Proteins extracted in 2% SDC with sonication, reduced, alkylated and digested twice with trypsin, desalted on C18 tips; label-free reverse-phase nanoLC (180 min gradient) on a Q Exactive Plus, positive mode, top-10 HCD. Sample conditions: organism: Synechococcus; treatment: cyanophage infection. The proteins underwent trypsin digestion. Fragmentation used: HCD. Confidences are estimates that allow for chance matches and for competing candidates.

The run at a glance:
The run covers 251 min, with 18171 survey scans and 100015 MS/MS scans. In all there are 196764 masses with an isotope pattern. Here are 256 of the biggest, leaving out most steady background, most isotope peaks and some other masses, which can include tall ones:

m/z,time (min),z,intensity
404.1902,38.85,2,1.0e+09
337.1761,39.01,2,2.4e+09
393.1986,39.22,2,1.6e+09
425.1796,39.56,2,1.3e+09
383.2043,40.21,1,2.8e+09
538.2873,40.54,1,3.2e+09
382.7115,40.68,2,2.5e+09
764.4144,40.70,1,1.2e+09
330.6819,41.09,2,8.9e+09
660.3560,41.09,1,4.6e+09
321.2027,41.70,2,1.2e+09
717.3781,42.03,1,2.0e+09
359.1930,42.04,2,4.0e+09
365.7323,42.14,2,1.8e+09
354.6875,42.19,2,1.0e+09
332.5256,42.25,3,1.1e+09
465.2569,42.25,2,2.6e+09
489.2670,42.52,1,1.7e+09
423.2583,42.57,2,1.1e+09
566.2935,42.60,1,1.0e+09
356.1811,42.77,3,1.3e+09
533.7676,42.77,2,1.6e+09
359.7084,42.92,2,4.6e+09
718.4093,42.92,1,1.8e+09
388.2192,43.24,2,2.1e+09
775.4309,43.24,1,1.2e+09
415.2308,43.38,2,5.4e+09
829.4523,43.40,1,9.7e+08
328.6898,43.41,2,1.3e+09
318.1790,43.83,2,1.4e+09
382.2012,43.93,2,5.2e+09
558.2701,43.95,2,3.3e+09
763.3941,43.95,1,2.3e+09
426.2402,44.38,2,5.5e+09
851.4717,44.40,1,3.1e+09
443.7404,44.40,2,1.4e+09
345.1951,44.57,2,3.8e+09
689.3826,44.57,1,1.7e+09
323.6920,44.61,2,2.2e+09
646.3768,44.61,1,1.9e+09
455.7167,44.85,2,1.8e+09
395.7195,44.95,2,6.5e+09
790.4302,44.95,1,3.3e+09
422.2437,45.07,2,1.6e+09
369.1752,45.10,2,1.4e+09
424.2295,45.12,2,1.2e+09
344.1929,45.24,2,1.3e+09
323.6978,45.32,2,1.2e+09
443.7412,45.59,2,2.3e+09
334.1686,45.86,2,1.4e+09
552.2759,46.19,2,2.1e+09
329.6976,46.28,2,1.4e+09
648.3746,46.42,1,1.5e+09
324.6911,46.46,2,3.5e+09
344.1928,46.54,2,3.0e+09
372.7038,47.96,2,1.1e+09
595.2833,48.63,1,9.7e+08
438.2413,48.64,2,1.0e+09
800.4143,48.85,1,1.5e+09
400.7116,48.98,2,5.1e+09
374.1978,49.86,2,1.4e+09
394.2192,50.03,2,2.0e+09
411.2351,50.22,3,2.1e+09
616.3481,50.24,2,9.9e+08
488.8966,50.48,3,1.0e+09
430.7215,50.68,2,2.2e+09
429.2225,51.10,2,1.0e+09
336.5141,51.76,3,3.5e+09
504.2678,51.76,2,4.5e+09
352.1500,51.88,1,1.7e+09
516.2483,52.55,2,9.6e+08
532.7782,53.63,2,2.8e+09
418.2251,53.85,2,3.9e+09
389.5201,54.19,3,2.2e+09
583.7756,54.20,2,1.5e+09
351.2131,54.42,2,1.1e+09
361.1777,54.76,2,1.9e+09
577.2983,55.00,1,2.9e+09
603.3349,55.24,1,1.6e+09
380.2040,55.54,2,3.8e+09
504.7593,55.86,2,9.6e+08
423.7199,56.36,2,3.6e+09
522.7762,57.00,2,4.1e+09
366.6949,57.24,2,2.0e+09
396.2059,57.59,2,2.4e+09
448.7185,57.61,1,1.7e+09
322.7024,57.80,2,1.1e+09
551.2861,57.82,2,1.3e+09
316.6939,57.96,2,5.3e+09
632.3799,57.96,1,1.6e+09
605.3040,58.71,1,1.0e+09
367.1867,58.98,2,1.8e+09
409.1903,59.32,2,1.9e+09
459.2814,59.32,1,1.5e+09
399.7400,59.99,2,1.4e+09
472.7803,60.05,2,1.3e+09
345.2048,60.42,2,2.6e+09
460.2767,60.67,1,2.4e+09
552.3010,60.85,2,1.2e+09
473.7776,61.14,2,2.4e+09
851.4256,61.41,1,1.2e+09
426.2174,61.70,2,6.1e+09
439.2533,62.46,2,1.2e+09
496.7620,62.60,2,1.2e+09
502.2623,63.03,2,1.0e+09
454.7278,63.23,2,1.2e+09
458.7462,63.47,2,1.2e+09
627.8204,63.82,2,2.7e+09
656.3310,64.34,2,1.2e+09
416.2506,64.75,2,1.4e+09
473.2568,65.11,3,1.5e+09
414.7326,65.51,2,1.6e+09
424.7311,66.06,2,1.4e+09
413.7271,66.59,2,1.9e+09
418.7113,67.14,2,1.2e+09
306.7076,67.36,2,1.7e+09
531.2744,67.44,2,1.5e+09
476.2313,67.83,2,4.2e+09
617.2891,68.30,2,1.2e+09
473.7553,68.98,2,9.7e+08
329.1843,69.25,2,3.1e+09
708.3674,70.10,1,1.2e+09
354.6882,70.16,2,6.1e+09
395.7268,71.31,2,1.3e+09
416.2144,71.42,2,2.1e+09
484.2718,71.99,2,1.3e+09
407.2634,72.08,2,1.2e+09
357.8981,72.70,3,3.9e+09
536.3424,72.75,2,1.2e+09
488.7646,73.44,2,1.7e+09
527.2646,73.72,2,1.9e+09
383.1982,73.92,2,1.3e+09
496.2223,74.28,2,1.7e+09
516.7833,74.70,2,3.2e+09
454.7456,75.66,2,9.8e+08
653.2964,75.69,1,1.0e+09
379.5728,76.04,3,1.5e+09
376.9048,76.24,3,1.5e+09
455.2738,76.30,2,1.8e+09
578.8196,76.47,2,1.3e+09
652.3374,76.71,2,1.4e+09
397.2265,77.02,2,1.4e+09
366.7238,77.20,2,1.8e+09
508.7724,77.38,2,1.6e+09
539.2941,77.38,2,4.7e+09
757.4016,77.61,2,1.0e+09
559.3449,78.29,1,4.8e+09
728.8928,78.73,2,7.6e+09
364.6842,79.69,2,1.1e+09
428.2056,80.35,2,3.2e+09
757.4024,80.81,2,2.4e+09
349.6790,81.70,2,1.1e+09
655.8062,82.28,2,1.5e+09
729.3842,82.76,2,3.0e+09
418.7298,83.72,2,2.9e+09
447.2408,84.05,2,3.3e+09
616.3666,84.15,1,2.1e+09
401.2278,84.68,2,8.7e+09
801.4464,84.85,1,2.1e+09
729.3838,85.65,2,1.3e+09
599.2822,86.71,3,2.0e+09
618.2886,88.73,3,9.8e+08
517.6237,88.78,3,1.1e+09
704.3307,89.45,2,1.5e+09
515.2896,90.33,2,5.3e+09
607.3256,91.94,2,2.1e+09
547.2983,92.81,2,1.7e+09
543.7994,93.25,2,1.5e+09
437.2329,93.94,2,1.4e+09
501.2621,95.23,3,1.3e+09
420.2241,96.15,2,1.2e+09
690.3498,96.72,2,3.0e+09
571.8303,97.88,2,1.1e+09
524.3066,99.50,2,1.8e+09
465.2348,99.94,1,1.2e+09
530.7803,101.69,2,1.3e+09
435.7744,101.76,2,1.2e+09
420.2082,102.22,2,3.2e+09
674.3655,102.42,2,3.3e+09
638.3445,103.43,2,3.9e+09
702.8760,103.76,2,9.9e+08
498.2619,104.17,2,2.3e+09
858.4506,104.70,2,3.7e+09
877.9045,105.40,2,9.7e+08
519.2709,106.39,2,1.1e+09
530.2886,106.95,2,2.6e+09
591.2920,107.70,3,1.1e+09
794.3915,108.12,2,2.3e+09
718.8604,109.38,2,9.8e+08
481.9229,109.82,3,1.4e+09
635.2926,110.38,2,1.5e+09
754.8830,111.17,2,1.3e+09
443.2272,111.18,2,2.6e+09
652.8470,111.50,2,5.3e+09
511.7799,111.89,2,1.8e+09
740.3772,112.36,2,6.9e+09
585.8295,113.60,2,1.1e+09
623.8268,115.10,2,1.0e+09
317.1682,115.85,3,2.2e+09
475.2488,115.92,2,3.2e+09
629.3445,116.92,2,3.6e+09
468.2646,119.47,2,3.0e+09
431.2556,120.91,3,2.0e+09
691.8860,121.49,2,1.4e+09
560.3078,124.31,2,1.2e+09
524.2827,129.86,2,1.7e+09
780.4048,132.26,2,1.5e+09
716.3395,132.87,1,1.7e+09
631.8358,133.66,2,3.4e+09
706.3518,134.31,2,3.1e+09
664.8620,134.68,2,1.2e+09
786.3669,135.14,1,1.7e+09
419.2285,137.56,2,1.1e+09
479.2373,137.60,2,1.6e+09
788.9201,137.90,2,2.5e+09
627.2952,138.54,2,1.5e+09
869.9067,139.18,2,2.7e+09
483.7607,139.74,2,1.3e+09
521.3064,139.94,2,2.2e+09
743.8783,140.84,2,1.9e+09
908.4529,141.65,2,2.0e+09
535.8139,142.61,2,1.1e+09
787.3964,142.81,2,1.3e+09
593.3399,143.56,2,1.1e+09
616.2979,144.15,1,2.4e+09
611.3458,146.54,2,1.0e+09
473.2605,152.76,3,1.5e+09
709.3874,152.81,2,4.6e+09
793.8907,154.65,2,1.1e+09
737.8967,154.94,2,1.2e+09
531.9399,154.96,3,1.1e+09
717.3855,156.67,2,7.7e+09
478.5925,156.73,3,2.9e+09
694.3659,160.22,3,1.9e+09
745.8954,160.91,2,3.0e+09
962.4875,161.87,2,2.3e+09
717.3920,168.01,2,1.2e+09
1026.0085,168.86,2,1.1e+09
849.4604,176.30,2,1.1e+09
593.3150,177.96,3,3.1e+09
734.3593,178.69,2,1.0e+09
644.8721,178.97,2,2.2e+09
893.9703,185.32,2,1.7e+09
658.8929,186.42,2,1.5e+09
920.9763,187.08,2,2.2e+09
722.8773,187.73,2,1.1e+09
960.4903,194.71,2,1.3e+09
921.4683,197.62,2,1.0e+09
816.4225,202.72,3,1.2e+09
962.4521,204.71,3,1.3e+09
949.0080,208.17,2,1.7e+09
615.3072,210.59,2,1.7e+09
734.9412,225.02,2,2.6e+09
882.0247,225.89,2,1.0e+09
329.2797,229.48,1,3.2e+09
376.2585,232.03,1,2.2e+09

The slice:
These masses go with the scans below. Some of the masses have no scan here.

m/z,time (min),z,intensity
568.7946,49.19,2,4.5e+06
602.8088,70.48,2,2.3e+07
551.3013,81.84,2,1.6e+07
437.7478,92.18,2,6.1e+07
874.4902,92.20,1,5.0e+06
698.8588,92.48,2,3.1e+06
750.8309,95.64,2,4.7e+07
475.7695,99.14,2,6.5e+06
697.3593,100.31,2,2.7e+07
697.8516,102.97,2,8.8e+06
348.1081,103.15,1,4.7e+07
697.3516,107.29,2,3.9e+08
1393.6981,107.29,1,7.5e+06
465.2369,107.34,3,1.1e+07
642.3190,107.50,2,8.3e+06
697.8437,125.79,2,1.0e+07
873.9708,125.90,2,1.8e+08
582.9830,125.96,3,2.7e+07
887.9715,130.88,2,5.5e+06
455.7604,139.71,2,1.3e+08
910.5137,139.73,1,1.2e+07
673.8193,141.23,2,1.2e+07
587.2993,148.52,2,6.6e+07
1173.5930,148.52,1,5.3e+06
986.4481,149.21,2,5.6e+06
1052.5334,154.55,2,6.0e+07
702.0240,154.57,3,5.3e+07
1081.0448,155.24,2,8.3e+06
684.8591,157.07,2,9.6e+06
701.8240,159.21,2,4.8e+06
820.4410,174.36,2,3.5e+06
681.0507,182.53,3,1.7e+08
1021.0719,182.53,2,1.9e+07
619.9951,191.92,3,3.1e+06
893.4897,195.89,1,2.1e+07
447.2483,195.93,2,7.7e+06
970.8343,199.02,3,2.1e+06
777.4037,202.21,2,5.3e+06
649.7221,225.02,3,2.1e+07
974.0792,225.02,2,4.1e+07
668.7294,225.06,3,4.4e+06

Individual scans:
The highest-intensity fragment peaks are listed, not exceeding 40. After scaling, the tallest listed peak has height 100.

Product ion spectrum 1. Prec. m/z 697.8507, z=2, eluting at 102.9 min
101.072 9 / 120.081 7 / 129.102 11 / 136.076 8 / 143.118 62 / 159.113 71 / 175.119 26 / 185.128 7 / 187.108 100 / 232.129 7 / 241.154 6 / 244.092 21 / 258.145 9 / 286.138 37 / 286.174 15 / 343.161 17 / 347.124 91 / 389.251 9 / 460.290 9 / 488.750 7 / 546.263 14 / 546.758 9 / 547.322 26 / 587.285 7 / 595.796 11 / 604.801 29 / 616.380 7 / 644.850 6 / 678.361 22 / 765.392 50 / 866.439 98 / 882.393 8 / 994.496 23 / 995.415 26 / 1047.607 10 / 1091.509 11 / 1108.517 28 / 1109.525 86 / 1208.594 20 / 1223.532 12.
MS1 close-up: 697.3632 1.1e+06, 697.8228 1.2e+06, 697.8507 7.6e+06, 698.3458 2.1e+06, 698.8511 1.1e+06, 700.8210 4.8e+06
Fragment annotation: 101.072 is Q immonium, 159.113 is a2, 175.119 is y1, 187.108 is b2, 244.092 is int(N[+0.9840]Q), 286.174 is b3, 343.161 is int(VN[+0.9840]Q), 389.251 is y3, 460.290 is y4, 488.750 is y9-H2O^2+, 546.263 is y10-H2O^2+, 546.758 is y10-NH3^2+, 547.322 is y5, 595.796 is y11-H2O^2+, 604.801 is y11^2+, 678.361 is y6, 765.392 is y7, 866.439 is y8, 994.496 is y9, 1091.509 is y10-H2O, 1109.525 is y10, 1208.594 is y11
Top candidate: SVVN[+0.9840]QTSMSATIR
Confidence: 0.99

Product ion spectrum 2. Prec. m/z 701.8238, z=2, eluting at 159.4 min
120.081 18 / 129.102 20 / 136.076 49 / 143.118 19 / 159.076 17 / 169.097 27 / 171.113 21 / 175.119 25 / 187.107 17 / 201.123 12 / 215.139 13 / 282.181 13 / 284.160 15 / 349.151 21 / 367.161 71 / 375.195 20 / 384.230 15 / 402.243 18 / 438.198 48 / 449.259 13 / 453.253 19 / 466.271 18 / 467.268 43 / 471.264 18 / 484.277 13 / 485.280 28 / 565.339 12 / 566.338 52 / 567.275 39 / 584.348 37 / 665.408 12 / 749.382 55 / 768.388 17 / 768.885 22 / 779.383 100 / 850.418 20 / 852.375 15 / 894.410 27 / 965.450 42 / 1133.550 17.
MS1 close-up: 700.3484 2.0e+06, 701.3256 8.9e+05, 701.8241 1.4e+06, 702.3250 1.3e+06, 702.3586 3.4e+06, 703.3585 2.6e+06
Fragment annotation: 136.076 is Y immonium, 175.119 is y1, 349.151 is b4-H2O, 367.161 is b4, 438.198 is b5, 779.383 is y6, 894.410 is y7, 965.450 is y8
Top candidate: [-17.0265]-QPTGAADPASYWR
Confidence: 0.90

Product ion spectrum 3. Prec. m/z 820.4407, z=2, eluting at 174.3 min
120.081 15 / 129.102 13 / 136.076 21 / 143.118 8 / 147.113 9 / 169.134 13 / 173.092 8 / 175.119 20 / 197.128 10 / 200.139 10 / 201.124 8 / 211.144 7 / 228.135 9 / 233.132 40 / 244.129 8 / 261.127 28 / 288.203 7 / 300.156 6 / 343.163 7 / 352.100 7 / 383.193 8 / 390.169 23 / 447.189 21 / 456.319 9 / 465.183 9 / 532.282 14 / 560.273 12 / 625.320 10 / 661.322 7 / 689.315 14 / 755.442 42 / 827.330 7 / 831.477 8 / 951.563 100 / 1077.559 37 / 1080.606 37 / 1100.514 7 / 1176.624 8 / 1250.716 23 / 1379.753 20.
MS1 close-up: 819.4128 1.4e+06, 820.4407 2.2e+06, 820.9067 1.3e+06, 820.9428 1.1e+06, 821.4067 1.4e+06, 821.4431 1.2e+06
Fragment annotation: 175.119 is y1, 197.128 is b2-CH4SO, 211.144 is int(PL), 233.132 is a2, 261.127 is b2, 288.203 is y2, 300.156 is int(IEG), 383.193 is b4-CH4SO, 390.169 is b3, 447.189 is b4, 532.282 is a5, 560.273 is b5, 625.320 is b6-CH4SO, 661.322 is a6, 689.315 is b6, 755.442 is y6, 951.563 is y8, 1077.559 is b10-H2O, 1080.606 is y9, 1250.716 is y11, 1379.753 is y12
Top candidate: M[+15.9949]IEGLEPVPLQELR
Confidence: 0.99

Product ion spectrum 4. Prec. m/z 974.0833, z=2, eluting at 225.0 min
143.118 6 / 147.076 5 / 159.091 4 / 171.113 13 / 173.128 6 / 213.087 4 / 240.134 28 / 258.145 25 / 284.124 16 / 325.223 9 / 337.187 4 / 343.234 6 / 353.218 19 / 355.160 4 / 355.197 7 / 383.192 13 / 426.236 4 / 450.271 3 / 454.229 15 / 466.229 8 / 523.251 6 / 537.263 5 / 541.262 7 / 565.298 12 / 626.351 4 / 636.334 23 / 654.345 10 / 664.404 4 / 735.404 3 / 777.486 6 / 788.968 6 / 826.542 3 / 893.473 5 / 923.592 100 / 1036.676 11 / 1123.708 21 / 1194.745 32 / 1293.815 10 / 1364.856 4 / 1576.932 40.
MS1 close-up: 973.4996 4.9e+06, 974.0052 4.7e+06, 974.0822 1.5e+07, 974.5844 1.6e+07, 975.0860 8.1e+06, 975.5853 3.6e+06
Fragment annotation: 143.118 is a2, 171.113 is b2, 213.087 is int(PD), 240.134 is b3-H2O, 258.145 is b3, 284.124 is int(PDA), 337.187 is int(PPAA), 353.218 is b4-H2O, 383.192 is int(PDAV), 450.271 is b5-H2O, 454.229 is int(PDAVA), 541.262 is int(PDAVAS), 565.298 is b6-H2O, 626.351 is a7, 636.334 is b7-H2O, 654.345 is b7, 735.404 is b8-H2O, 788.968 is y16^2+, 826.542 is y8, 893.473 is b10-H2O, 923.592 is y9, 1036.676 is y10, 1123.708 is y11, 1194.745 is y12, 1293.815 is y13, 1364.856 is y14, 1576.932 is y16
Top candidate: AVSIPDAVASLPPAALTLLK
Confidence: 0.99

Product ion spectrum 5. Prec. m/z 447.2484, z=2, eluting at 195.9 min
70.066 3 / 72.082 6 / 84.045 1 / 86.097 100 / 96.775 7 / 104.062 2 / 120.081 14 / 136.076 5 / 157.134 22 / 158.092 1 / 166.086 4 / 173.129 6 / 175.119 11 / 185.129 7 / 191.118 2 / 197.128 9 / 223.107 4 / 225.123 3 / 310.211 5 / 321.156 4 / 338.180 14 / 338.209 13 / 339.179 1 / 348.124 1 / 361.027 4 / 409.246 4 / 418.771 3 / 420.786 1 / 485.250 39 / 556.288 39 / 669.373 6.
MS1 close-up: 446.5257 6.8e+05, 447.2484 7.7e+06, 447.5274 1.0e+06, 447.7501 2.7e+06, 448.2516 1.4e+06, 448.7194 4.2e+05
Fragment annotation: 84.045 is a1, 86.097 is L/I immonium, 120.081 is F immonium, 136.076 is Y immonium, 157.134 is int(LA-CO), 158.092 is y1-NH3, 175.119 is y1, 185.129 is int(LA), 197.128 is a2, 225.123 is b2, 310.211 is a3, 321.156 is y2-NH3, 338.180 is y2, 338.209 is b3, 409.246 is b4, 485.250 is y3, 556.288 is y4, 669.373 is y5
Top candidate: [-17.0265]-QLLAFYR
Confidence: 0.99

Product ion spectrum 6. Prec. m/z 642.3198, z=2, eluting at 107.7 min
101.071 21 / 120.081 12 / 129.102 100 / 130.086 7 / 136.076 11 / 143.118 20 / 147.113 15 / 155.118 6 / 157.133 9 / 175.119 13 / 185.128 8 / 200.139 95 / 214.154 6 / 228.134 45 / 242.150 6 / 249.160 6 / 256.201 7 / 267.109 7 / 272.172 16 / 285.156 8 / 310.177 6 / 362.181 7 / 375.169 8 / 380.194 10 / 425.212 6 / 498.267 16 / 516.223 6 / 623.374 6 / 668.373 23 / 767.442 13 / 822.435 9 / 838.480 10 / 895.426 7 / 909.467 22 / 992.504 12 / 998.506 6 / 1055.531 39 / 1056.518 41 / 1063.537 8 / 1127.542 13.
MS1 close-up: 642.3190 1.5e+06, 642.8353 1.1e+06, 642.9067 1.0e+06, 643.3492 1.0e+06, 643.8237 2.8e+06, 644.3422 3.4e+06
Fragment annotation: 129.102 is a1, 130.086 is y1-NH3, 136.076 is Y immonium, 147.113 is y1, 200.139 is a2, 228.134 is b2, 285.156 is int(GLN), 310.177 is y2, 375.169 is b3, 822.435 is y7, 909.467 is y8, 992.504 is y9-CH4SO, 1063.537 is y10-CH4SO, 1127.542 is y10
Top candidate: [+57.0215]-VAM[+15.9949]SGLNDLYK
Confidence: 0.75
Other contenders: none of these 0.25

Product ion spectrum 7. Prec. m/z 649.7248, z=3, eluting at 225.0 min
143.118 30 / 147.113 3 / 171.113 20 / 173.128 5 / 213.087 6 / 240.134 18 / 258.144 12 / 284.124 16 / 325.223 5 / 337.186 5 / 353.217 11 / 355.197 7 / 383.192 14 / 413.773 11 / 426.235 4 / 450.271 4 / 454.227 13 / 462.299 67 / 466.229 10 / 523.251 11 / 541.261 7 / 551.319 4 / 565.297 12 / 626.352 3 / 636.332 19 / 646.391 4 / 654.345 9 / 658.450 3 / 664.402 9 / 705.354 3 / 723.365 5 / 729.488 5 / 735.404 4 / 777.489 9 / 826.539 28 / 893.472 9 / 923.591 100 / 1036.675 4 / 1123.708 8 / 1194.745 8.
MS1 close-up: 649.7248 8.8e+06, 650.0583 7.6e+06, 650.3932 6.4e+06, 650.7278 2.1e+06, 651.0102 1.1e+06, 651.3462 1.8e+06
The same neutral mass as scan 4, in a different charge state and at about the same time. Recurring here: that scan's b2, b3, b7, y8, y9, y10, y11 and y12.
Fragment annotation: 143.118 is a2, 147.113 is y1, 171.113 is b2, 213.087 is int(PD), 240.134 is b3-H2O, 258.144 is b3, 284.124 is int(PDA), 337.186 is int(PPAA), 353.217 is b4-H2O, 383.192 is int(PDAV), 413.773 is y8^2+, 450.271 is b5-H2O, 454.227 is int(PDAVA), 462.299 is y9^2+, 541.261 is int(PDAVAS), 551.319 is int(PPAALT), 565.297 is b6-H2O, 626.352 is a7, 636.332 is b7-H2O, 654.345 is b7, 658.450 is y6, 729.488 is y7, 735.404 is b8-H2O, 826.539 is y8, 893.472 is b10-H2O, 923.591 is y9, 1036.675 is y10, 1123.708 is y11, 1194.745 is y12
Top candidate: AVSIPDAVASLPPAALTLLK
Confidence: 0.99

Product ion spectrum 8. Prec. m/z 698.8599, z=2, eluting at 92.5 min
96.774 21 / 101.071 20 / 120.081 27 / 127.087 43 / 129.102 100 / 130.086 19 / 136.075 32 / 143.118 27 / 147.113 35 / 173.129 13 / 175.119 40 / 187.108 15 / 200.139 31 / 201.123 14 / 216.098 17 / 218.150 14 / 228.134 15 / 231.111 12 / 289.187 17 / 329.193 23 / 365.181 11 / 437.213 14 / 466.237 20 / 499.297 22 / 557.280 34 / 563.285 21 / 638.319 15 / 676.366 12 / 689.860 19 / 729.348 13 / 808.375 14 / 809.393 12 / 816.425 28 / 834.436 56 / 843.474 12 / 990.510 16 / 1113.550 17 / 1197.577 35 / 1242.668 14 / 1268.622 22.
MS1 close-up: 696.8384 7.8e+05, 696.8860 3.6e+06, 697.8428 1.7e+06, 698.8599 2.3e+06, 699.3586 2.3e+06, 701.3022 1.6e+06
Fragment annotation: 120.081 is F immonium, 129.102 is y1-H2O, 130.086 is y1-NH3, 136.075 is Y immonium, 147.113 is y1, 200.139 is b2, 201.123 is y2-NH3, 218.150 is y2, 289.187 is y3, 563.285 is b5, 638.319 is y6, 689.860 is parent-H2O^2+, 816.425 is y8-H2O, 834.436 is y8, 1197.577 is y11, 1268.622 is y12
Top candidate: KASFEPVAYDAAK
Confidence: 0.99

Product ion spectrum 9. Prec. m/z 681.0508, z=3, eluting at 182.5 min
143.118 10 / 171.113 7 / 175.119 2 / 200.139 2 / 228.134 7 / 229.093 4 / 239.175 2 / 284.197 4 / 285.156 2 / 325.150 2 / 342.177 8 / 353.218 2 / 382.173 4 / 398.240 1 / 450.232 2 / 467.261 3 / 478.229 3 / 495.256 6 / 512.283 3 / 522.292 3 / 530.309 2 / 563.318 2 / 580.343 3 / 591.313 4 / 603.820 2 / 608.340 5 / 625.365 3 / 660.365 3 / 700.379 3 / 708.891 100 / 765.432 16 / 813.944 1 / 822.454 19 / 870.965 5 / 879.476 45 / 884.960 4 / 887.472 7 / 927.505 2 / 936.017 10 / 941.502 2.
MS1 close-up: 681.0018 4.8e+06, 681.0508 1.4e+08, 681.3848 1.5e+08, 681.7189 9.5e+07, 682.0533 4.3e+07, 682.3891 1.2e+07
Fragment annotation: 143.118 is a2, 171.113 is b2, 175.119 is y1, 200.139 is int(IN-CO), 228.134 is int(IN), 229.093 is int(NN), 284.197 is b3, 342.177 is int(INN), 398.240 is b4, 495.256 is b5-NH3, 512.283 is b5, 522.292 is y9^2+, 530.309 is int(PLYR), 603.820 is y10^2+, 608.340 is b6-NH3, 625.365 is b6, 660.365 is y11^2+, 700.379 is y12-NH3^2+, 708.891 is y12^2+, 765.432 is y13^2+, 813.944 is y14-NH3^2+, 822.454 is y14^2+, 870.965 is y15-NH3^2+, 879.476 is y15^2+, 887.472 is y8, 927.505 is y16-NH3^2+, 936.017 is y16^2+
Top candidate: GLINNLPLYRPGISPNFR
Confidence: 0.99

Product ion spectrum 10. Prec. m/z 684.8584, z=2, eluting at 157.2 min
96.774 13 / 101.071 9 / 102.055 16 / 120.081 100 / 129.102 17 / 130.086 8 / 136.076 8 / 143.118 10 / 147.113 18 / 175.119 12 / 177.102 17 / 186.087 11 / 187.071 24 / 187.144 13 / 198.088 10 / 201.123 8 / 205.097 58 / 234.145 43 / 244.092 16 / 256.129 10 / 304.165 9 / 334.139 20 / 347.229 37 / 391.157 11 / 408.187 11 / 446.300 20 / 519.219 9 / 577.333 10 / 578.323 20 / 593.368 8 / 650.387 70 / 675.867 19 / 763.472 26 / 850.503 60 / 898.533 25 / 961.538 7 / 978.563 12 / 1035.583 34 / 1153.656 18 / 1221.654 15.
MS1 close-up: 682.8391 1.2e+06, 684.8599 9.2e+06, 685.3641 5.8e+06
Fragment annotation: 101.071 is Q immonium, 102.055 is E immonium, 120.081 is F immonium, 129.102 is y1-H2O, 130.086 is y1-NH3, 147.113 is y1, 177.102 is a2, 186.087 is int(GQ), 187.071 is int(GE), 201.123 is int(SI), 205.097 is b2, 234.145 is y2, 244.092 is int(GEG), 304.165 is int(GFV), 334.139 is b3, 347.229 is y3, 391.157 is b4, 446.300 is y4, 519.219 is b5, 593.368 is y5, 650.387 is y6, 763.472 is y7, 850.503 is y8, 961.538 is y9-NH3, 978.563 is y9, 1035.583 is y10, 1221.654 is y12
Top candidate: FGEGQSIGFVLSK
Confidence: 0.90

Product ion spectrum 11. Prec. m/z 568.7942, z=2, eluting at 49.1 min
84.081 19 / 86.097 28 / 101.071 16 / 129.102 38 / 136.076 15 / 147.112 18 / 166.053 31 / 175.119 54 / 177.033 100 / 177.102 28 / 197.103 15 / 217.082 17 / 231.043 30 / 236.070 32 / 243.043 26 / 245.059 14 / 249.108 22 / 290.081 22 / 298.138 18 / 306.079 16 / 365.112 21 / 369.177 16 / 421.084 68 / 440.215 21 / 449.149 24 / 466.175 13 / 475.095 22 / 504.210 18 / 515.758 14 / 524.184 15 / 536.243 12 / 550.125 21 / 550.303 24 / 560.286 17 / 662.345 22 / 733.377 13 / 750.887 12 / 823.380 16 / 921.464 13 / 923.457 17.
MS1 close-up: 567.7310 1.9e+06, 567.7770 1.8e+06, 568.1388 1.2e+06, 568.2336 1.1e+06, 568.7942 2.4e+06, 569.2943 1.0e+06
Fragment annotation: 86.097 is L/I immonium, 101.071 is Q immonium, 136.076 is Y immonium, 175.119 is y1, 197.103 is b2-NH3, 560.286 is parent-NH3^2+, 923.457 is y7
Top candidate: GRYEQQISR
Confidence: 0.90

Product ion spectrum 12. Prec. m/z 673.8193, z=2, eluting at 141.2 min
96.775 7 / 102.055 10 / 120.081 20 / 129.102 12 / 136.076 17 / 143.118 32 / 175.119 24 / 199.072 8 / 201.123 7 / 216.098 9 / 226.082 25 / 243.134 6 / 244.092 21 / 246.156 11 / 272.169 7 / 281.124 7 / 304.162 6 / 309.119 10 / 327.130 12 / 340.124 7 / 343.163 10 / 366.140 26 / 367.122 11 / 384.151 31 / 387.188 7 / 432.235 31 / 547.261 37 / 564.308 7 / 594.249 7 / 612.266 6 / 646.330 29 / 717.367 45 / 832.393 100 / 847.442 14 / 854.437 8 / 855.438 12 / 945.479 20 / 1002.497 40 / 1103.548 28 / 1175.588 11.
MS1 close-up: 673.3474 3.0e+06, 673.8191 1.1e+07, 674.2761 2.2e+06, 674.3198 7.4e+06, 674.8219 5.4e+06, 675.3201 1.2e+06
Fragment annotation: 102.055 is a1, 175.119 is y1, 216.098 is a2, 226.082 is b2-H2O, 244.092 is b2, 246.156 is y2, 327.130 is b3-H2O, 384.151 is b4-H2O, 387.188 is int(TGLD), 432.235 is y3, 547.261 is y4, 612.266 is b6-H2O, 646.330 is y5, 717.367 is y6, 832.393 is y7, 945.479 is y8, 1002.497 is y9, 1103.548 is y10
Top candidate: ENTGLDAVDWAR
Confidence: 0.99

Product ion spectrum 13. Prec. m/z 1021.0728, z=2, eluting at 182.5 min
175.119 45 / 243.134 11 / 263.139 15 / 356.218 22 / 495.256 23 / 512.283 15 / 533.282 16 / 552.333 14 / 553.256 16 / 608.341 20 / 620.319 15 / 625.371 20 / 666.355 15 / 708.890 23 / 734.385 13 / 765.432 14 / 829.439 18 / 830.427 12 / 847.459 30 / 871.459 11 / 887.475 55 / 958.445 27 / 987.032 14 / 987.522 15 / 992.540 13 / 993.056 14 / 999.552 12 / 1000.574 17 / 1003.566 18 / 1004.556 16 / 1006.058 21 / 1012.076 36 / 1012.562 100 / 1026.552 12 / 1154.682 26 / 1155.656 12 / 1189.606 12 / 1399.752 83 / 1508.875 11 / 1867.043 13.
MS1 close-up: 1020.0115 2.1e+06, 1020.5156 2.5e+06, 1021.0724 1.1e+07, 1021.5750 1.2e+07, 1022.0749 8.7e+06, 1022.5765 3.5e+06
Same neutral mass as scan 9, in a different charge state and at about the same time. Shared peaks include scan 9's b5, b6, y1, y8, y12^2+ and y13^2+.
Fragment annotation: 175.119 is y1, 495.256 is b5-NH3, 512.283 is b5, 533.282 is y4, 608.341 is b6-NH3, 620.319 is y5, 625.371 is b6, 708.890 is y12^2+, 765.432 is y13^2+, 887.475 is y8, 992.540 is y17^2+, 1012.076 is parent-H2O^2+, 1012.562 is parent-NH3^2+, 1026.552 is y9-NH3, 1154.682 is b10, 1189.606 is y10-NH3, 1399.752 is y12-NH3, 1508.875 is b14, 1867.043 is b17
Top candidate: GLINNLPLYRPGISPNFR
Confidence: 0.90

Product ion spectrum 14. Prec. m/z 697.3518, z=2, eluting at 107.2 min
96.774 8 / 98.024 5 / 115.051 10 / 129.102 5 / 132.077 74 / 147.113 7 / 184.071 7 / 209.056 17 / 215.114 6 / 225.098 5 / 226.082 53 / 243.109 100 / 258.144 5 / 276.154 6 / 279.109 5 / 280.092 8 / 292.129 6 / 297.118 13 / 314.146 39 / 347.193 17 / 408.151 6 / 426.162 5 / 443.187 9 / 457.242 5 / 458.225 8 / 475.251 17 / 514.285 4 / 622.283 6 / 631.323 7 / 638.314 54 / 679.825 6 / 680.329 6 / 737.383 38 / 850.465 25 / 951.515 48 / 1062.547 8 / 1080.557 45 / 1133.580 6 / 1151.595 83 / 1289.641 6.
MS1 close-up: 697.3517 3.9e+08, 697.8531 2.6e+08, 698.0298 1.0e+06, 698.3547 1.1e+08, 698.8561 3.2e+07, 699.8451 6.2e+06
Fragment annotation: 129.102 is y1-H2O, 147.113 is y1, 215.114 is a2, 225.098 is b2-H2O, 226.082 is b2-NH3, 243.109 is b2, 258.144 is y2-H2O, 276.154 is y2, 292.129 is int(YQ), 297.118 is b3-NH3, 314.146 is b3, 347.193 is y3, 426.162 is b4-NH3, 443.187 is b4, 457.242 is y4-H2O, 458.225 is y4-NH3, 475.251 is y4, 631.323 is y11-H2O^2+, 638.314 is y5, 737.383 is y6, 850.465 is y7, 951.515 is y8, 1062.547 is y9-H2O, 1080.557 is y9, 1133.580 is y10-H2O, 1151.595 is y10
Top candidate: NQAETLVYQAEK
Confidence: 0.99

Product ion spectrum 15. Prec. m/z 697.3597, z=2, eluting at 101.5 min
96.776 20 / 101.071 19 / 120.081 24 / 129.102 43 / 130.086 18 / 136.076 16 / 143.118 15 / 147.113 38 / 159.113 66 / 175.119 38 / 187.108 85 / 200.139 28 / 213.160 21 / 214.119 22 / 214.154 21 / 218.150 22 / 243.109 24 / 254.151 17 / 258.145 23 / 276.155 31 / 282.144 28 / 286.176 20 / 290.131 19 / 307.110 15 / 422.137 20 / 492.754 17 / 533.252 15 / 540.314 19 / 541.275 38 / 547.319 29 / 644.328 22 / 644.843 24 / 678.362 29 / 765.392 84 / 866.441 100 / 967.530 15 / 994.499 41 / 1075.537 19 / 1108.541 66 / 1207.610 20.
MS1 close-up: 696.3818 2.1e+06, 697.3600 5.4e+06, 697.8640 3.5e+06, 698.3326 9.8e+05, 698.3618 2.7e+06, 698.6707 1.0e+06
Relative to scan 1, this peptide measures about 0.98 Da lighter. The peaks in common include that scan's b2, b3, y1, y5, y6, y7, y8 and y9. Moved by the same mass: scan 1's y10 to 1108.541, y11 to 1207.610.
Fragment annotation: 101.071 is Q immonium, 159.113 is a2, 175.119 is y1, 187.108 is b2, 214.119 is int(VN), 243.109 is int(NQ), 286.176 is b3, 547.319 is y5, 644.843 is y12-H2O^2+, 678.362 is y6, 765.392 is y7, 866.441 is y8, 994.499 is y9, 1108.541 is y10, 1207.610 is y11
Top candidate: SVVNQTSMSATIR
Confidence: 0.99

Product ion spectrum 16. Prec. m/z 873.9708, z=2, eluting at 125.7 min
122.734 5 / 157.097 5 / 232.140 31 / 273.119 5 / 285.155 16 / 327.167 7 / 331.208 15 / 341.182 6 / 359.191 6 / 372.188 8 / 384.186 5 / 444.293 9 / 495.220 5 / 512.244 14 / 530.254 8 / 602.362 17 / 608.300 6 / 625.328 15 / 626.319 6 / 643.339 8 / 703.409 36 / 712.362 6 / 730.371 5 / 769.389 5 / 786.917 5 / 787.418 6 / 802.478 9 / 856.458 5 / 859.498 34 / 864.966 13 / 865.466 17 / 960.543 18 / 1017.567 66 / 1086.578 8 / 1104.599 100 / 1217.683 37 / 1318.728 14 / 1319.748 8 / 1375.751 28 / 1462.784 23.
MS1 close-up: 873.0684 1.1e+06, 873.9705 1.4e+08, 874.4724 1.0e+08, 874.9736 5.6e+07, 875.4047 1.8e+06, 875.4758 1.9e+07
Fragment annotation: 157.097 is b2, 232.140 is y2, 273.119 is int(GQS), 285.155 is b3, 331.208 is y3, 359.191 is int(SGTL), 372.188 is b4, 444.293 is y4, 512.244 is b6-H2O, 530.254 is b6, 602.362 is y6, 625.328 is b7-H2O, 626.319 is b7-NH3, 643.339 is b7, 703.409 is y7, 712.362 is b8-H2O, 730.371 is b8, 769.389 is b9-H2O, 786.917 is y17-H2O^2+, 787.418 is y17-NH3^2+, 802.478 is y8, 859.498 is y9, 864.966 is parent-H2O^2+, 865.466 is parent-H2O^2+ isotope, 960.543 is y10, 1017.567 is y11, 1104.599 is y12, 1217.683 is y13, 1318.728 is y14, 1375.751 is y15, 1462.784 is y16
Top candidate: VGQSGTLSGTGVTGTLVGR
Confidence: 0.99

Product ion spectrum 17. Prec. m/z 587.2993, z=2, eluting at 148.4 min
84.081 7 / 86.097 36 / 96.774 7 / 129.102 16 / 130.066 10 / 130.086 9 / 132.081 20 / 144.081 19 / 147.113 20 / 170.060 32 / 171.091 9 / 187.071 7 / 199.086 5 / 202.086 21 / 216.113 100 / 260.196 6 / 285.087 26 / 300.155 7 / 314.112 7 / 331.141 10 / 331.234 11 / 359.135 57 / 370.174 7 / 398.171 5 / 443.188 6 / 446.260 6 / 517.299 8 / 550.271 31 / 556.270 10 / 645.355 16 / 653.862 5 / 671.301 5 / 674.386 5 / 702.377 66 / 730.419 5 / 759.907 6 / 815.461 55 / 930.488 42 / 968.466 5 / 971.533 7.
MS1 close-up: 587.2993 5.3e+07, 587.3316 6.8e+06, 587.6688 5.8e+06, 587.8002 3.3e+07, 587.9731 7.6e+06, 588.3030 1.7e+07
Fragment annotation: 84.081 is K-NH3 immonium, 86.097 is L/I immonium, 129.102 is y1-H2O, 130.086 is y1-NH3, 147.113 is y1, 187.071 is int(AD), 216.113 is a1, 260.196 is y2, 300.155 is int(DAI), 331.141 is a2, 331.234 is y3, 359.135 is b2, 446.260 is y4, 517.299 is y5, 645.355 is y7, 702.377 is y8, 815.461 is y9, 930.488 is y10
Top candidate: [+57.0215]-WDLGGAADAIK
Confidence: 0.85
Other contenders: none of these 0.15

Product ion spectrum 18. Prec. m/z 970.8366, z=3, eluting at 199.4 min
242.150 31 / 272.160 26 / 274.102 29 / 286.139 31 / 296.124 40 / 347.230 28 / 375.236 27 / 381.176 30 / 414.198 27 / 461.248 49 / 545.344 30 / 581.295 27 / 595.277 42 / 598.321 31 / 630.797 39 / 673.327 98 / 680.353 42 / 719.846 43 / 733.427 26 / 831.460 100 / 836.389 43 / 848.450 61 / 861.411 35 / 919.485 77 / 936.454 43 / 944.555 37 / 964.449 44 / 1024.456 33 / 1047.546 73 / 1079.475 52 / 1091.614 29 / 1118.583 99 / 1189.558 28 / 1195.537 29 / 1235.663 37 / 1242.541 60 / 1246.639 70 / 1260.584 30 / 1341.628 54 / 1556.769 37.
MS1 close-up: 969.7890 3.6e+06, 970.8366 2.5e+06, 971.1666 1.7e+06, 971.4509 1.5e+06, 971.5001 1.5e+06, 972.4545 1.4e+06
Fragment annotation: 272.160 is int(TGL), 274.102 is int(ASD), 286.139 is int(AVD), 375.236 is y3, 414.198 is b4, 545.344 is y5, 598.321 is b6, 733.427 is y7, 848.450 is y8, 919.485 is y9, 1047.546 is y10, 1118.583 is y11, 1246.639 is y12, 1341.628 is b15
Top candidate: GLGE[+57.0215]LAVDGGAAASDPLLQAQADSTGLTVR
Confidence: 0.20
Other contenders: [+57.0215]-GLGELAVDGGAAASDPLLQAQADSTGLTVR 0.10; none of these 0.70
The doubt is over which residue is modified.

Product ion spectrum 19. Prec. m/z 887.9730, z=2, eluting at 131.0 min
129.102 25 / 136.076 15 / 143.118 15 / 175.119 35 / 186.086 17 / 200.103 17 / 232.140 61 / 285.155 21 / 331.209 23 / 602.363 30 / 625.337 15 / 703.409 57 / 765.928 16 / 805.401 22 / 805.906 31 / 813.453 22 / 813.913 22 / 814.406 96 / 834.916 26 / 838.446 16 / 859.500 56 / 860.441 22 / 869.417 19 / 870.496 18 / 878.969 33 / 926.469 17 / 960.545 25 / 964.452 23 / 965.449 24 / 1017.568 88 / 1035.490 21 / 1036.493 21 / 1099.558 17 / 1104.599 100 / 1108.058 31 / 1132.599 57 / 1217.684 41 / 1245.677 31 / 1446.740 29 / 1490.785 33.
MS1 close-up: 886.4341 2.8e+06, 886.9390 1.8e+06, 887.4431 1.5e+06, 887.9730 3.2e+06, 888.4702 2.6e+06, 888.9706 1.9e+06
Fragment annotation: 129.102 is a2, 175.119 is y1, 186.086 is int(GQ), 232.140 is y2, 285.155 is b3, 331.209 is y3, 602.363 is y6, 703.409 is y7, 859.500 is y9, 878.969 is parent-H2O^2+, 960.545 is y10, 1017.568 is y11, 1104.599 is y12, 1217.684 is y13, 1490.785 is y16
Top candidate: VGQS[+27.9949]GTLSGTGVTGTLVGR
Confidence: 0.40
Other contenders: VGQSGTLS[+27.9949]GTGVTGTLVGR 0.30; VGQSGT[+27.9949]LSGTGVTGTLVGR 0.20
The doubt is over which residue is modified.

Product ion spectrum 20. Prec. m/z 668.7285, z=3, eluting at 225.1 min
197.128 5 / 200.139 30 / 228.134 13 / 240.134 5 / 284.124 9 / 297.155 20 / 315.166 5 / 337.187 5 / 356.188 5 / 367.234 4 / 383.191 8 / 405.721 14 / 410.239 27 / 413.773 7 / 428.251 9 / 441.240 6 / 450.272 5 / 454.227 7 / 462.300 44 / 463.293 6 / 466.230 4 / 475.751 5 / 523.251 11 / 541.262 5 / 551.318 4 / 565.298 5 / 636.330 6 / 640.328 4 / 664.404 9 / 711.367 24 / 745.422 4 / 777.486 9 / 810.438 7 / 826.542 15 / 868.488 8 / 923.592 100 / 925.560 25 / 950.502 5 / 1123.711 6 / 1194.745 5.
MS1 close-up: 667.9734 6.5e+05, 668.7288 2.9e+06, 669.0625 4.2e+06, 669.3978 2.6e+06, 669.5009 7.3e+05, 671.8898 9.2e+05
Fragment annotation: 200.139 is a2, 228.134 is b2, 240.134 is int(PAA), 284.124 is int(PDA), 297.155 is b3-H2O, 315.166 is b3, 337.187 is int(PPAA), 383.191 is int(PDAV), 410.239 is b4-H2O, 413.773 is y8^2+, 428.251 is b4, 450.272 is int(PPAAL), 454.227 is int(PDAVA), 462.300 is y9^2+, 541.262 is int(PDAVAS), 551.318 is int(PPAALT), 640.328 is b6, 711.367 is b7, 810.438 is b8, 826.542 is y8, 923.592 is y9, 950.502 is b10-H2O, 1123.711 is y11, 1194.745 is y12
Top candidate: [+57.0215]-AVSIPDAVASLPPAALTLLK
Confidence: 0.35
Other contenders: none of these 0.65

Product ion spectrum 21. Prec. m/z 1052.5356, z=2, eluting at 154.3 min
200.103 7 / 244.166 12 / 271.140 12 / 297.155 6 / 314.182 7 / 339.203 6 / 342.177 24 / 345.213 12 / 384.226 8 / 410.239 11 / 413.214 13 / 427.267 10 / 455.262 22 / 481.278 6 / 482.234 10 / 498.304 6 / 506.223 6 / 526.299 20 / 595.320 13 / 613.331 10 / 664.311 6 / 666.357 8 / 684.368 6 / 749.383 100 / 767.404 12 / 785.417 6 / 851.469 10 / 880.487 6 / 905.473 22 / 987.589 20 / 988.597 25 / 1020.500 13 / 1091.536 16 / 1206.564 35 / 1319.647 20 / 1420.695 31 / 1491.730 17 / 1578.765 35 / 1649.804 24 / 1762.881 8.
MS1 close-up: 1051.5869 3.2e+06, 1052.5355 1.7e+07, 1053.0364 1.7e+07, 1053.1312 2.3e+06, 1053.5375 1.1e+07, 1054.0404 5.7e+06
Fragment annotation: 200.103 is b3, 244.166 is y2, 271.140 is b4, 314.182 is a5, 342.177 is b5, 345.213 is y3, 427.267 is a6, 455.262 is b6, 498.304 is a7, 506.223 is int(PSGYT), 526.299 is b7, 595.320 is b8-H2O, 613.331 is b8, 666.357 is b9-H2O, 684.368 is b9, 749.383 is y7, 767.404 is b10-H2O, 785.417 is b10, 880.487 is b11-H2O, 905.473 is y9, 1020.500 is y10, 1091.536 is y11, 1206.564 is y12, 1319.647 is y13, 1420.695 is y14, 1491.730 is y15, 1578.765 is y16, 1649.804 is y17, 1762.881 is y18
Top candidate: GAAAALASATIDADGVPSGYTPK
Confidence: 0.99

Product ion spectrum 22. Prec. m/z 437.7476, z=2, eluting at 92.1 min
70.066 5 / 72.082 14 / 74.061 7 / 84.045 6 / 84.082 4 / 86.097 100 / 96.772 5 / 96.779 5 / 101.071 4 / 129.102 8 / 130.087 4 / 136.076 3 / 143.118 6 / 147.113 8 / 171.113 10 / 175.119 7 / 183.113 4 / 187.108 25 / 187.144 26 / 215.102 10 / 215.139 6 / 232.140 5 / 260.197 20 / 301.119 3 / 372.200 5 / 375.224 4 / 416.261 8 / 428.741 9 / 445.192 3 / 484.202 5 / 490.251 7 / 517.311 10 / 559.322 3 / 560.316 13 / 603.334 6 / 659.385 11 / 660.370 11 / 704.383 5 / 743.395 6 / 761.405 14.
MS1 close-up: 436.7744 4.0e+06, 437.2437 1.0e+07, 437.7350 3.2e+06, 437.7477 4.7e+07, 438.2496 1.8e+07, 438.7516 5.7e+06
Fragment annotation: 74.061 is T immonium, 84.082 is K-NH3 immonium, 86.097 is L/I immonium, 129.102 is y1-H2O, 130.087 is y1-NH3, 143.118 is a2, 147.113 is y1, 171.113 is b2, 187.144 is int(TI-CO), 215.139 is int(TI), 260.197 is y2, 372.200 is y7-H2O^2+, 375.224 is y3, 428.741 is parent-H2O^2+, 445.192 is int(TIDD), 490.251 is y4, 603.334 is y5, 704.383 is y6, 743.395 is y7-H2O, 761.405 is y7
Top candidate: LGTIDDIK
Confidence: 0.99

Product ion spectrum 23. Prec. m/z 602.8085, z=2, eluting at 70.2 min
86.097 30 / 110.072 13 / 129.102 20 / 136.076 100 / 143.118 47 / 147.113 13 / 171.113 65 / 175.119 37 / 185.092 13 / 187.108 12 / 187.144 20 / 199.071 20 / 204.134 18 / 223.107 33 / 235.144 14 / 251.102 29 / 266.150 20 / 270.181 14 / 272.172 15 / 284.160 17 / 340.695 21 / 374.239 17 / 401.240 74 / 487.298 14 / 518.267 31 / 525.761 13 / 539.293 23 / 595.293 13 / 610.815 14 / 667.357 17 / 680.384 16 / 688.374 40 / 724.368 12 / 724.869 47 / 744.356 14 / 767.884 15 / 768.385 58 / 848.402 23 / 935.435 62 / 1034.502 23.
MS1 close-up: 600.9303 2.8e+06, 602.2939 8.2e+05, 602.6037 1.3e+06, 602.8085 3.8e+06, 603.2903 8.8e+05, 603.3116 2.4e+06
Fragment annotation: 86.097 is L/I immonium, 143.118 is a2, 171.113 is b2, 175.119 is y1, 270.181 is b3, 518.267 is y4, 688.374 is y6, 848.402 is y7, 935.435 is y8, 1034.502 is y9
Top candidate: AVVSC[+57.0215]GITNQR
Confidence: 0.99

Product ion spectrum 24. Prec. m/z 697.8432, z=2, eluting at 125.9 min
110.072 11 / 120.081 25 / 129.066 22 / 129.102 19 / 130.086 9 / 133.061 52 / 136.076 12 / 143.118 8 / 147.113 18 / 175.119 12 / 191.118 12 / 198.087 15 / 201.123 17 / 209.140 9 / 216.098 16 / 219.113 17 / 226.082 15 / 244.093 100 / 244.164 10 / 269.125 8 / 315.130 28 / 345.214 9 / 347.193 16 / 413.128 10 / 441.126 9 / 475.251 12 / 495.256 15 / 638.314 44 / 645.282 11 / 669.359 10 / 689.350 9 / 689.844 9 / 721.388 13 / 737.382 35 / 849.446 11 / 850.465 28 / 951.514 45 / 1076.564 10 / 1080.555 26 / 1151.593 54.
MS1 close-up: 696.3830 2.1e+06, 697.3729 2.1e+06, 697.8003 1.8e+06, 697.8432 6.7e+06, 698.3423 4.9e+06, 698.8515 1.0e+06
Compared with scan 14, the neutral mass is about 0.98 Da heavier. The peaks in common include that scan's y3, y4, y5, y6, y7, y8, y9 and y10. Shifted by that mass: that scan's b2 to 244.093, b3 to 315.130.
Fragment annotation: 129.102 is y1-H2O, 130.086 is y1-NH3, 136.076 is Y immonium, 147.113 is y1, 216.098 is a2, 226.082 is b2-H2O, 244.093 is b2, 315.130 is b3, 347.193 is y3, 475.251 is y4, 638.314 is y5, 737.382 is y6, 850.465 is y7, 951.514 is y8, 1080.555 is y9, 1151.593 is y10
Top candidate: N[+0.9840]QAETLVYQAEK
Confidence: 0.80
Other contenders: NQ[+0.9840]AETLVYQAEK 0.15
The doubt is over which residue is modified.

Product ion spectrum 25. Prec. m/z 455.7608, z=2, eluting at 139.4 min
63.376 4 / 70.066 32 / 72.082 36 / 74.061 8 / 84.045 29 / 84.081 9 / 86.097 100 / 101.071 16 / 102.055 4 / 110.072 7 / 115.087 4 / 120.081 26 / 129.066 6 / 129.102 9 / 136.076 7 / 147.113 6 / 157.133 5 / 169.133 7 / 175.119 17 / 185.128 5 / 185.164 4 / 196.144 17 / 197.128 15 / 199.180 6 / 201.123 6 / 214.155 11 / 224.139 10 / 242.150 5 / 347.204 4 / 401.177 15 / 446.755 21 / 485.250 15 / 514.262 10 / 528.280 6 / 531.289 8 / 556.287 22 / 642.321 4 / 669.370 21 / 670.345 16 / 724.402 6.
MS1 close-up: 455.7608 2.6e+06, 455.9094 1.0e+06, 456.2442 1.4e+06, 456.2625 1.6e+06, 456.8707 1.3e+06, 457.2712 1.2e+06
Against scan 5, this peptide measures about 17.02 Da heavier. Shared peaks include scan 5's y1, y3, y4 and y5. Moved by the same mass: that scan's b2 to 242.150.
Fragment annotation: 84.045 is Q-NH3 immonium, 86.097 is L/I immonium, 101.071 is a1, 120.081 is F immonium, 136.076 is Y immonium, 157.133 is int(LA-CO), 175.119 is y1, 185.128 is int(LA), 214.155 is a2, 224.139 is b2-H2O, 242.150 is b2, 446.755 is parent-H2O^2+, 485.250 is y3, 556.287 is y4, 669.370 is y5
Top candidate: QLLAFYR
Confidence: 0.95

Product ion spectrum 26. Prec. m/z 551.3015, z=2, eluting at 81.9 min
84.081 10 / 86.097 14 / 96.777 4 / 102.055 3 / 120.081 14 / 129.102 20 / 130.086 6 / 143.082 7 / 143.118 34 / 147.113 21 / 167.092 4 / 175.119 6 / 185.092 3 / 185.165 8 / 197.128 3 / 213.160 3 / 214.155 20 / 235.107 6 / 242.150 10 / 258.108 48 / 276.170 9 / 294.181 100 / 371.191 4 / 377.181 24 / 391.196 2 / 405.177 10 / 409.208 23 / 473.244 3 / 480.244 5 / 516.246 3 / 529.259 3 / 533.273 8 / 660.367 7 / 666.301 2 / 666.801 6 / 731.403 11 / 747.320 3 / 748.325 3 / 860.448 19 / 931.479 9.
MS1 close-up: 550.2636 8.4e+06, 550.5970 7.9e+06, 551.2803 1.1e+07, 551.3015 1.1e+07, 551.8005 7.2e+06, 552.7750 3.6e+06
Fragment annotation: 86.097 is L/I immonium, 102.055 is E immonium, 143.118 is a1, 175.119 is y1, 214.155 is a2, 242.150 is b2, 258.108 is int(EAG), 371.191 is b3, 660.367 is y6, 731.403 is y7, 860.448 is y8, 931.479 is y9
Top candidate: [+57.0215]-LAEAGSEIVR
Confidence: 0.85
Other contenders: none of these 0.15

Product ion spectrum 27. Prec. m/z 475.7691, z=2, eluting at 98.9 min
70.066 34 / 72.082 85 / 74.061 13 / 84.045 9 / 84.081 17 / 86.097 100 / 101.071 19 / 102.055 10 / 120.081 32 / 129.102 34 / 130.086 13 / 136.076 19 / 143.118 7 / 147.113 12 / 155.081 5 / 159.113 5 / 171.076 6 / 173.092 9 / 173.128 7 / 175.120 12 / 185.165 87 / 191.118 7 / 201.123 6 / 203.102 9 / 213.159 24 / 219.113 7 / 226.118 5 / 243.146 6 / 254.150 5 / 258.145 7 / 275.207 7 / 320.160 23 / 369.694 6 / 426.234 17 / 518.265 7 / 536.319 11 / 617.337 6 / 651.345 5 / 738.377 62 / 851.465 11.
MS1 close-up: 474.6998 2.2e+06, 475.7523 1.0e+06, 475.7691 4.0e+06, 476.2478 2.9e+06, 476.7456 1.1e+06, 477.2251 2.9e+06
Fragment annotation: 72.082 is V immonium, 84.081 is K-NH3 immonium, 86.097 is L/I immonium, 120.081 is F immonium, 129.102 is y1-H2O, 130.086 is y1-NH3, 147.113 is y1, 173.128 is int(LS-CO), 185.165 is a2, 201.123 is int(LS), 213.159 is b2, 243.146 is int(NK), 275.207 is y2, 369.694 is y6^2+, 426.234 is y7^2+, 536.319 is y4, 651.345 is y5, 738.377 is y6, 851.465 is y7
Top candidate: VLSDFNKK
Confidence: 0.99

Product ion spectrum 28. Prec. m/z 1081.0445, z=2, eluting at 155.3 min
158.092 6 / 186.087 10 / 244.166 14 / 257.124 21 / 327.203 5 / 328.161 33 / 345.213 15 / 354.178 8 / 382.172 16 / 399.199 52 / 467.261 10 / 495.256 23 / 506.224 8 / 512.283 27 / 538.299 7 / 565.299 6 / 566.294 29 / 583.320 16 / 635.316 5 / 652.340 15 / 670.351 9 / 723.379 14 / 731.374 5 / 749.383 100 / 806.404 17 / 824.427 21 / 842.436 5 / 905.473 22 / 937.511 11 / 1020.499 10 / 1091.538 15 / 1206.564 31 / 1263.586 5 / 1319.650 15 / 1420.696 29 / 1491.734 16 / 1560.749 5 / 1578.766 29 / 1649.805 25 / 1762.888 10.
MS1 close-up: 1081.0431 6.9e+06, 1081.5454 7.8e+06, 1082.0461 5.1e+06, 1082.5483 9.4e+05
Relative to scan 21, this peptide measures about 57.02 Da heavier. Shared peaks include that scan's y11, y12, y13, y14, y15, y16, y17 and y18. Moved by the same mass: that scan's b3 to 257.124, b4 to 328.161, b5 to 399.199, b6 to 512.283, b7 to 583.320.
Fragment annotation: 158.092 is a2, 186.087 is b2, 244.166 is y2, 257.124 is b3, 327.203 is y3-H2O, 328.161 is b4, 345.213 is y3, 399.199 is b5, 506.224 is int(PSGYT), 512.283 is b6, 565.299 is y5, 583.320 is b7, 670.351 is b8, 723.379 is b9-H2O, 731.374 is y7-H2O, 749.383 is y7, 824.427 is b10-H2O, 842.436 is b10, 905.473 is y9, 937.511 is b11-H2O, 1020.499 is y10, 1091.538 is y11, 1206.564 is y12, 1319.650 is y13, 1420.696 is y14, 1491.734 is y15, 1560.749 is y16-H2O, 1578.766 is y16, 1649.805 is y17, 1762.888 is y18
Top candidate: [+57.0215]-GAAAALASATIDADGVPSGYTPK
Confidence: 0.65
Other contenders: none of these 0.35

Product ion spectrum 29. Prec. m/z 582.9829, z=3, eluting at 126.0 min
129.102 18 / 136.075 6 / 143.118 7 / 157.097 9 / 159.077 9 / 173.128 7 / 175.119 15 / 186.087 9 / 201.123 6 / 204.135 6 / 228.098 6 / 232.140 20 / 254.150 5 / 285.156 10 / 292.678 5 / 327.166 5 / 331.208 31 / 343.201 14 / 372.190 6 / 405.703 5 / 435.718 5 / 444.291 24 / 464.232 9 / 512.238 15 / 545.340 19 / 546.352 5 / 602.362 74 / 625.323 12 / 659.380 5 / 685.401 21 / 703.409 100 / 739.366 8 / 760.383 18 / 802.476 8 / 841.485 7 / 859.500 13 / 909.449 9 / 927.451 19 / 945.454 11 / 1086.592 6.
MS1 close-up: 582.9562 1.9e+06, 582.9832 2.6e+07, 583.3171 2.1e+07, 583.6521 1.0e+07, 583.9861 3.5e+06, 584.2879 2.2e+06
Same neutral mass as scan 16, in a different charge state and at about the same time. Shared peaks include that scan's b4, y2, y3, y4, y6, y7, y8 and y9.
Fragment annotation: 129.102 is a2, 157.097 is b2, 159.077 is int(GT), 173.128 is int(LS-CO), 175.119 is y1, 186.087 is int(GQ), 201.123 is int(LS), 232.140 is y2, 285.156 is b3, 292.678 is y6-H2O^2+, 331.208 is y3, 343.201 is y7-H2O^2+, 372.190 is b4, 444.291 is y4, 545.340 is y5, 602.362 is y6, 685.401 is y7-H2O, 703.409 is y7, 802.476 is y8, 841.485 is y9-H2O, 859.500 is y9, 927.451 is b11-H2O, 945.454 is b11, 1086.592 is y12-H2O
Top candidate: VGQSGTLSGTGVTGTLVGR
Confidence: 0.99

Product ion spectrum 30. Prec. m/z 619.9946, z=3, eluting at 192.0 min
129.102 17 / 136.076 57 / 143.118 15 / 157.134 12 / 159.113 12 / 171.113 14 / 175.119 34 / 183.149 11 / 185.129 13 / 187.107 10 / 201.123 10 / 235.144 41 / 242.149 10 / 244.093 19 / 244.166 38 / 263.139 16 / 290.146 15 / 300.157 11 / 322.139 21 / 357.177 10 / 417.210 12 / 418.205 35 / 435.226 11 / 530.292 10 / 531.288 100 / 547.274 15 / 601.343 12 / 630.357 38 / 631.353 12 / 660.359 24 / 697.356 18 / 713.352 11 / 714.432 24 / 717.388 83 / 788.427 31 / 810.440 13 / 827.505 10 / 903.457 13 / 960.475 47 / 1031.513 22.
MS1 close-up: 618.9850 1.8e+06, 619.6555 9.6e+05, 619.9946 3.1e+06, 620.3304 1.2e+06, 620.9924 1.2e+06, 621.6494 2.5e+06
Fragment annotation: 129.102 is y1-H2O, 136.076 is Y immonium, 244.166 is y2, 547.274 is y5, 660.359 is b6, 717.388 is b7
Top candidate: SAIQFIGYDSILTSDPK with an M+3 precursor
Confidence: 0.65
Other contenders: none of these 0.35

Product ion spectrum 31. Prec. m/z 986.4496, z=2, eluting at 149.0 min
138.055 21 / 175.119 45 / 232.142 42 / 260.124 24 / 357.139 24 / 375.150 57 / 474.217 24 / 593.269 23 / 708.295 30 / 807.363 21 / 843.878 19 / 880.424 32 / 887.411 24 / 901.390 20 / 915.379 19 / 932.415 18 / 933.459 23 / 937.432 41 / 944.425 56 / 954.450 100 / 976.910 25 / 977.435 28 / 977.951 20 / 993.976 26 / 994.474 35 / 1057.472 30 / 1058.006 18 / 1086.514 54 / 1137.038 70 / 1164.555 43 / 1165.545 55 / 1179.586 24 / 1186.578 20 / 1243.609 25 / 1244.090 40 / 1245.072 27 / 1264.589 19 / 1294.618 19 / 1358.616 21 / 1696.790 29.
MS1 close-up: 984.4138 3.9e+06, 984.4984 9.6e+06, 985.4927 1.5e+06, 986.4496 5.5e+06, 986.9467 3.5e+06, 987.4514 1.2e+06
Fragment annotation: 175.119 is y1, 232.142 is y2, 593.269 is y5, 708.295 is y6, 807.363 is y7, 843.878 is y15^2+, 880.424 is y8-CH4SO, 901.390 is y16^2+, 915.379 is b9, 944.425 is y8, 954.450 is parent-CH4SO^2+, 977.435 is parent-H2O^2+, 1179.586 is y10-CH4SO, 1264.589 is b12, 1294.618 is y11-CH4SO, 1358.616 is y11
Top candidate: AVDEAGADWIHVDVM[+15.9949]DGR
Confidence: 0.99

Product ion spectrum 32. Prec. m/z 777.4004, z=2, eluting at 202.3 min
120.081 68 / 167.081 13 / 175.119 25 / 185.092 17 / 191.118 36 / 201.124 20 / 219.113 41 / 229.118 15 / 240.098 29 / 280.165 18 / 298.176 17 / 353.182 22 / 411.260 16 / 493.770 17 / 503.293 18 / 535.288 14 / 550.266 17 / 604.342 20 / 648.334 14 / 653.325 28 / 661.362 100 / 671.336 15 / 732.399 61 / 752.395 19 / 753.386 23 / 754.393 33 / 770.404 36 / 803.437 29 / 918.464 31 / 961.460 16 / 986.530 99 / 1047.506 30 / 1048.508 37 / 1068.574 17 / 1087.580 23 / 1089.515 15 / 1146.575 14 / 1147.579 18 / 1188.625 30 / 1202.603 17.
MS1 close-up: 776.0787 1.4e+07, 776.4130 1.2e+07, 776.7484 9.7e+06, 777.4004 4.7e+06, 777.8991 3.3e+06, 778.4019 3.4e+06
Fragment annotation: 120.081 is F immonium, 191.118 is a2, 219.113 is b2, 493.770 is y8^2+, 535.288 is y9-H2O^2+, 550.266 is b5-H2O, 648.334 is y5, 986.530 is y8, 1087.580 is y9, 1188.625 is y10
Top candidate: AFFTTPQLSWIDK
Confidence: 0.90

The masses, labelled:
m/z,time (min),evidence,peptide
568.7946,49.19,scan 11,GRYEQQISR
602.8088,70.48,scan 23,AVVSC[+57.0215]GITNQR
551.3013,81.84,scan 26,[+57.0215]-LAEAGSEIVR
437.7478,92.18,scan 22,LGTIDDIK
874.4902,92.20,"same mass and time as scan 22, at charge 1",LGTIDDIK
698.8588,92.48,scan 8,KASFEPVAYDAAK
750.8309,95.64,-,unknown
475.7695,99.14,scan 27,VLSDFNKK
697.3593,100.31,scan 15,SVVNQTSMSATIR
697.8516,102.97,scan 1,SVVN[+0.9840]QTSMSATIR
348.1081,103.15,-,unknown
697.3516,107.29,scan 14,NQAETLVYQAEK
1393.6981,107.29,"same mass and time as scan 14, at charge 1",NQAETLVYQAEK
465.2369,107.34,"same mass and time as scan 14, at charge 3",NQAETLVYQAEK
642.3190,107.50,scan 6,[+57.0215]-VAM[+15.9949]SGLNDLYK (uncertain)
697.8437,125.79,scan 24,N[+0.9840]QAETLVYQAEK (site uncertain)
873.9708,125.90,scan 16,VGQSGTLSGTGVTGTLVGR
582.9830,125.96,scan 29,VGQSGTLSGTGVTGTLVGR
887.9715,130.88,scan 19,VGQS[+27.9949]GTLSGTGVTGTLVGR (site uncertain)
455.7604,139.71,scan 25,QLLAFYR
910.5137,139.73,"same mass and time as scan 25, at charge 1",QLLAFYR
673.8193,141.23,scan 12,ENTGLDAVDWAR
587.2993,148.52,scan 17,[+57.0215]-WDLGGAADAIK
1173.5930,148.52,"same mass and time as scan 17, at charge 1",[+57.0215]-WDLGGAADAIK
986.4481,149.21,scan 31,AVDEAGADWIHVDVM[+15.9949]DGR
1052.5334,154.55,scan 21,GAAAALASATIDADGVPSGYTPK
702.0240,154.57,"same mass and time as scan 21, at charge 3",GAAAALASATIDADGVPSGYTPK
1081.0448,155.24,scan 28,[+57.0215]-GAAAALASATIDADGVPSGYTPK (uncertain)
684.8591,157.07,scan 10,FGEGQSIGFVLSK
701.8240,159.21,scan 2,[-17.0265]-QPTGAADPASYWR
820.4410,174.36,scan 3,M[+15.9949]IEGLEPVPLQELR
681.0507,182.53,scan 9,GLINNLPLYRPGISPNFR
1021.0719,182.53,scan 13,GLINNLPLYRPGISPNFR
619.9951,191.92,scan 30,SAIQFIGYDSILTSDPK with an M+3 precursor (uncertain)
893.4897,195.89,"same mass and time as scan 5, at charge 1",[-17.0265]-QLLAFYR
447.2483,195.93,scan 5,[-17.0265]-QLLAFYR
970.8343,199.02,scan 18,GLGE[+57.0215]LAVDGGAAASDPLLQAQADSTGLTVR (only a guess)
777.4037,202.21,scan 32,AFFTTPQLSWIDK
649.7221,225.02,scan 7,AVSIPDAVASLPPAALTLLK
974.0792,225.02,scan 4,AVSIPDAVASLPPAALTLLK
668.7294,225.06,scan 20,[+57.0215]-AVSIPDAVASLPPAALTLLK (only a guess)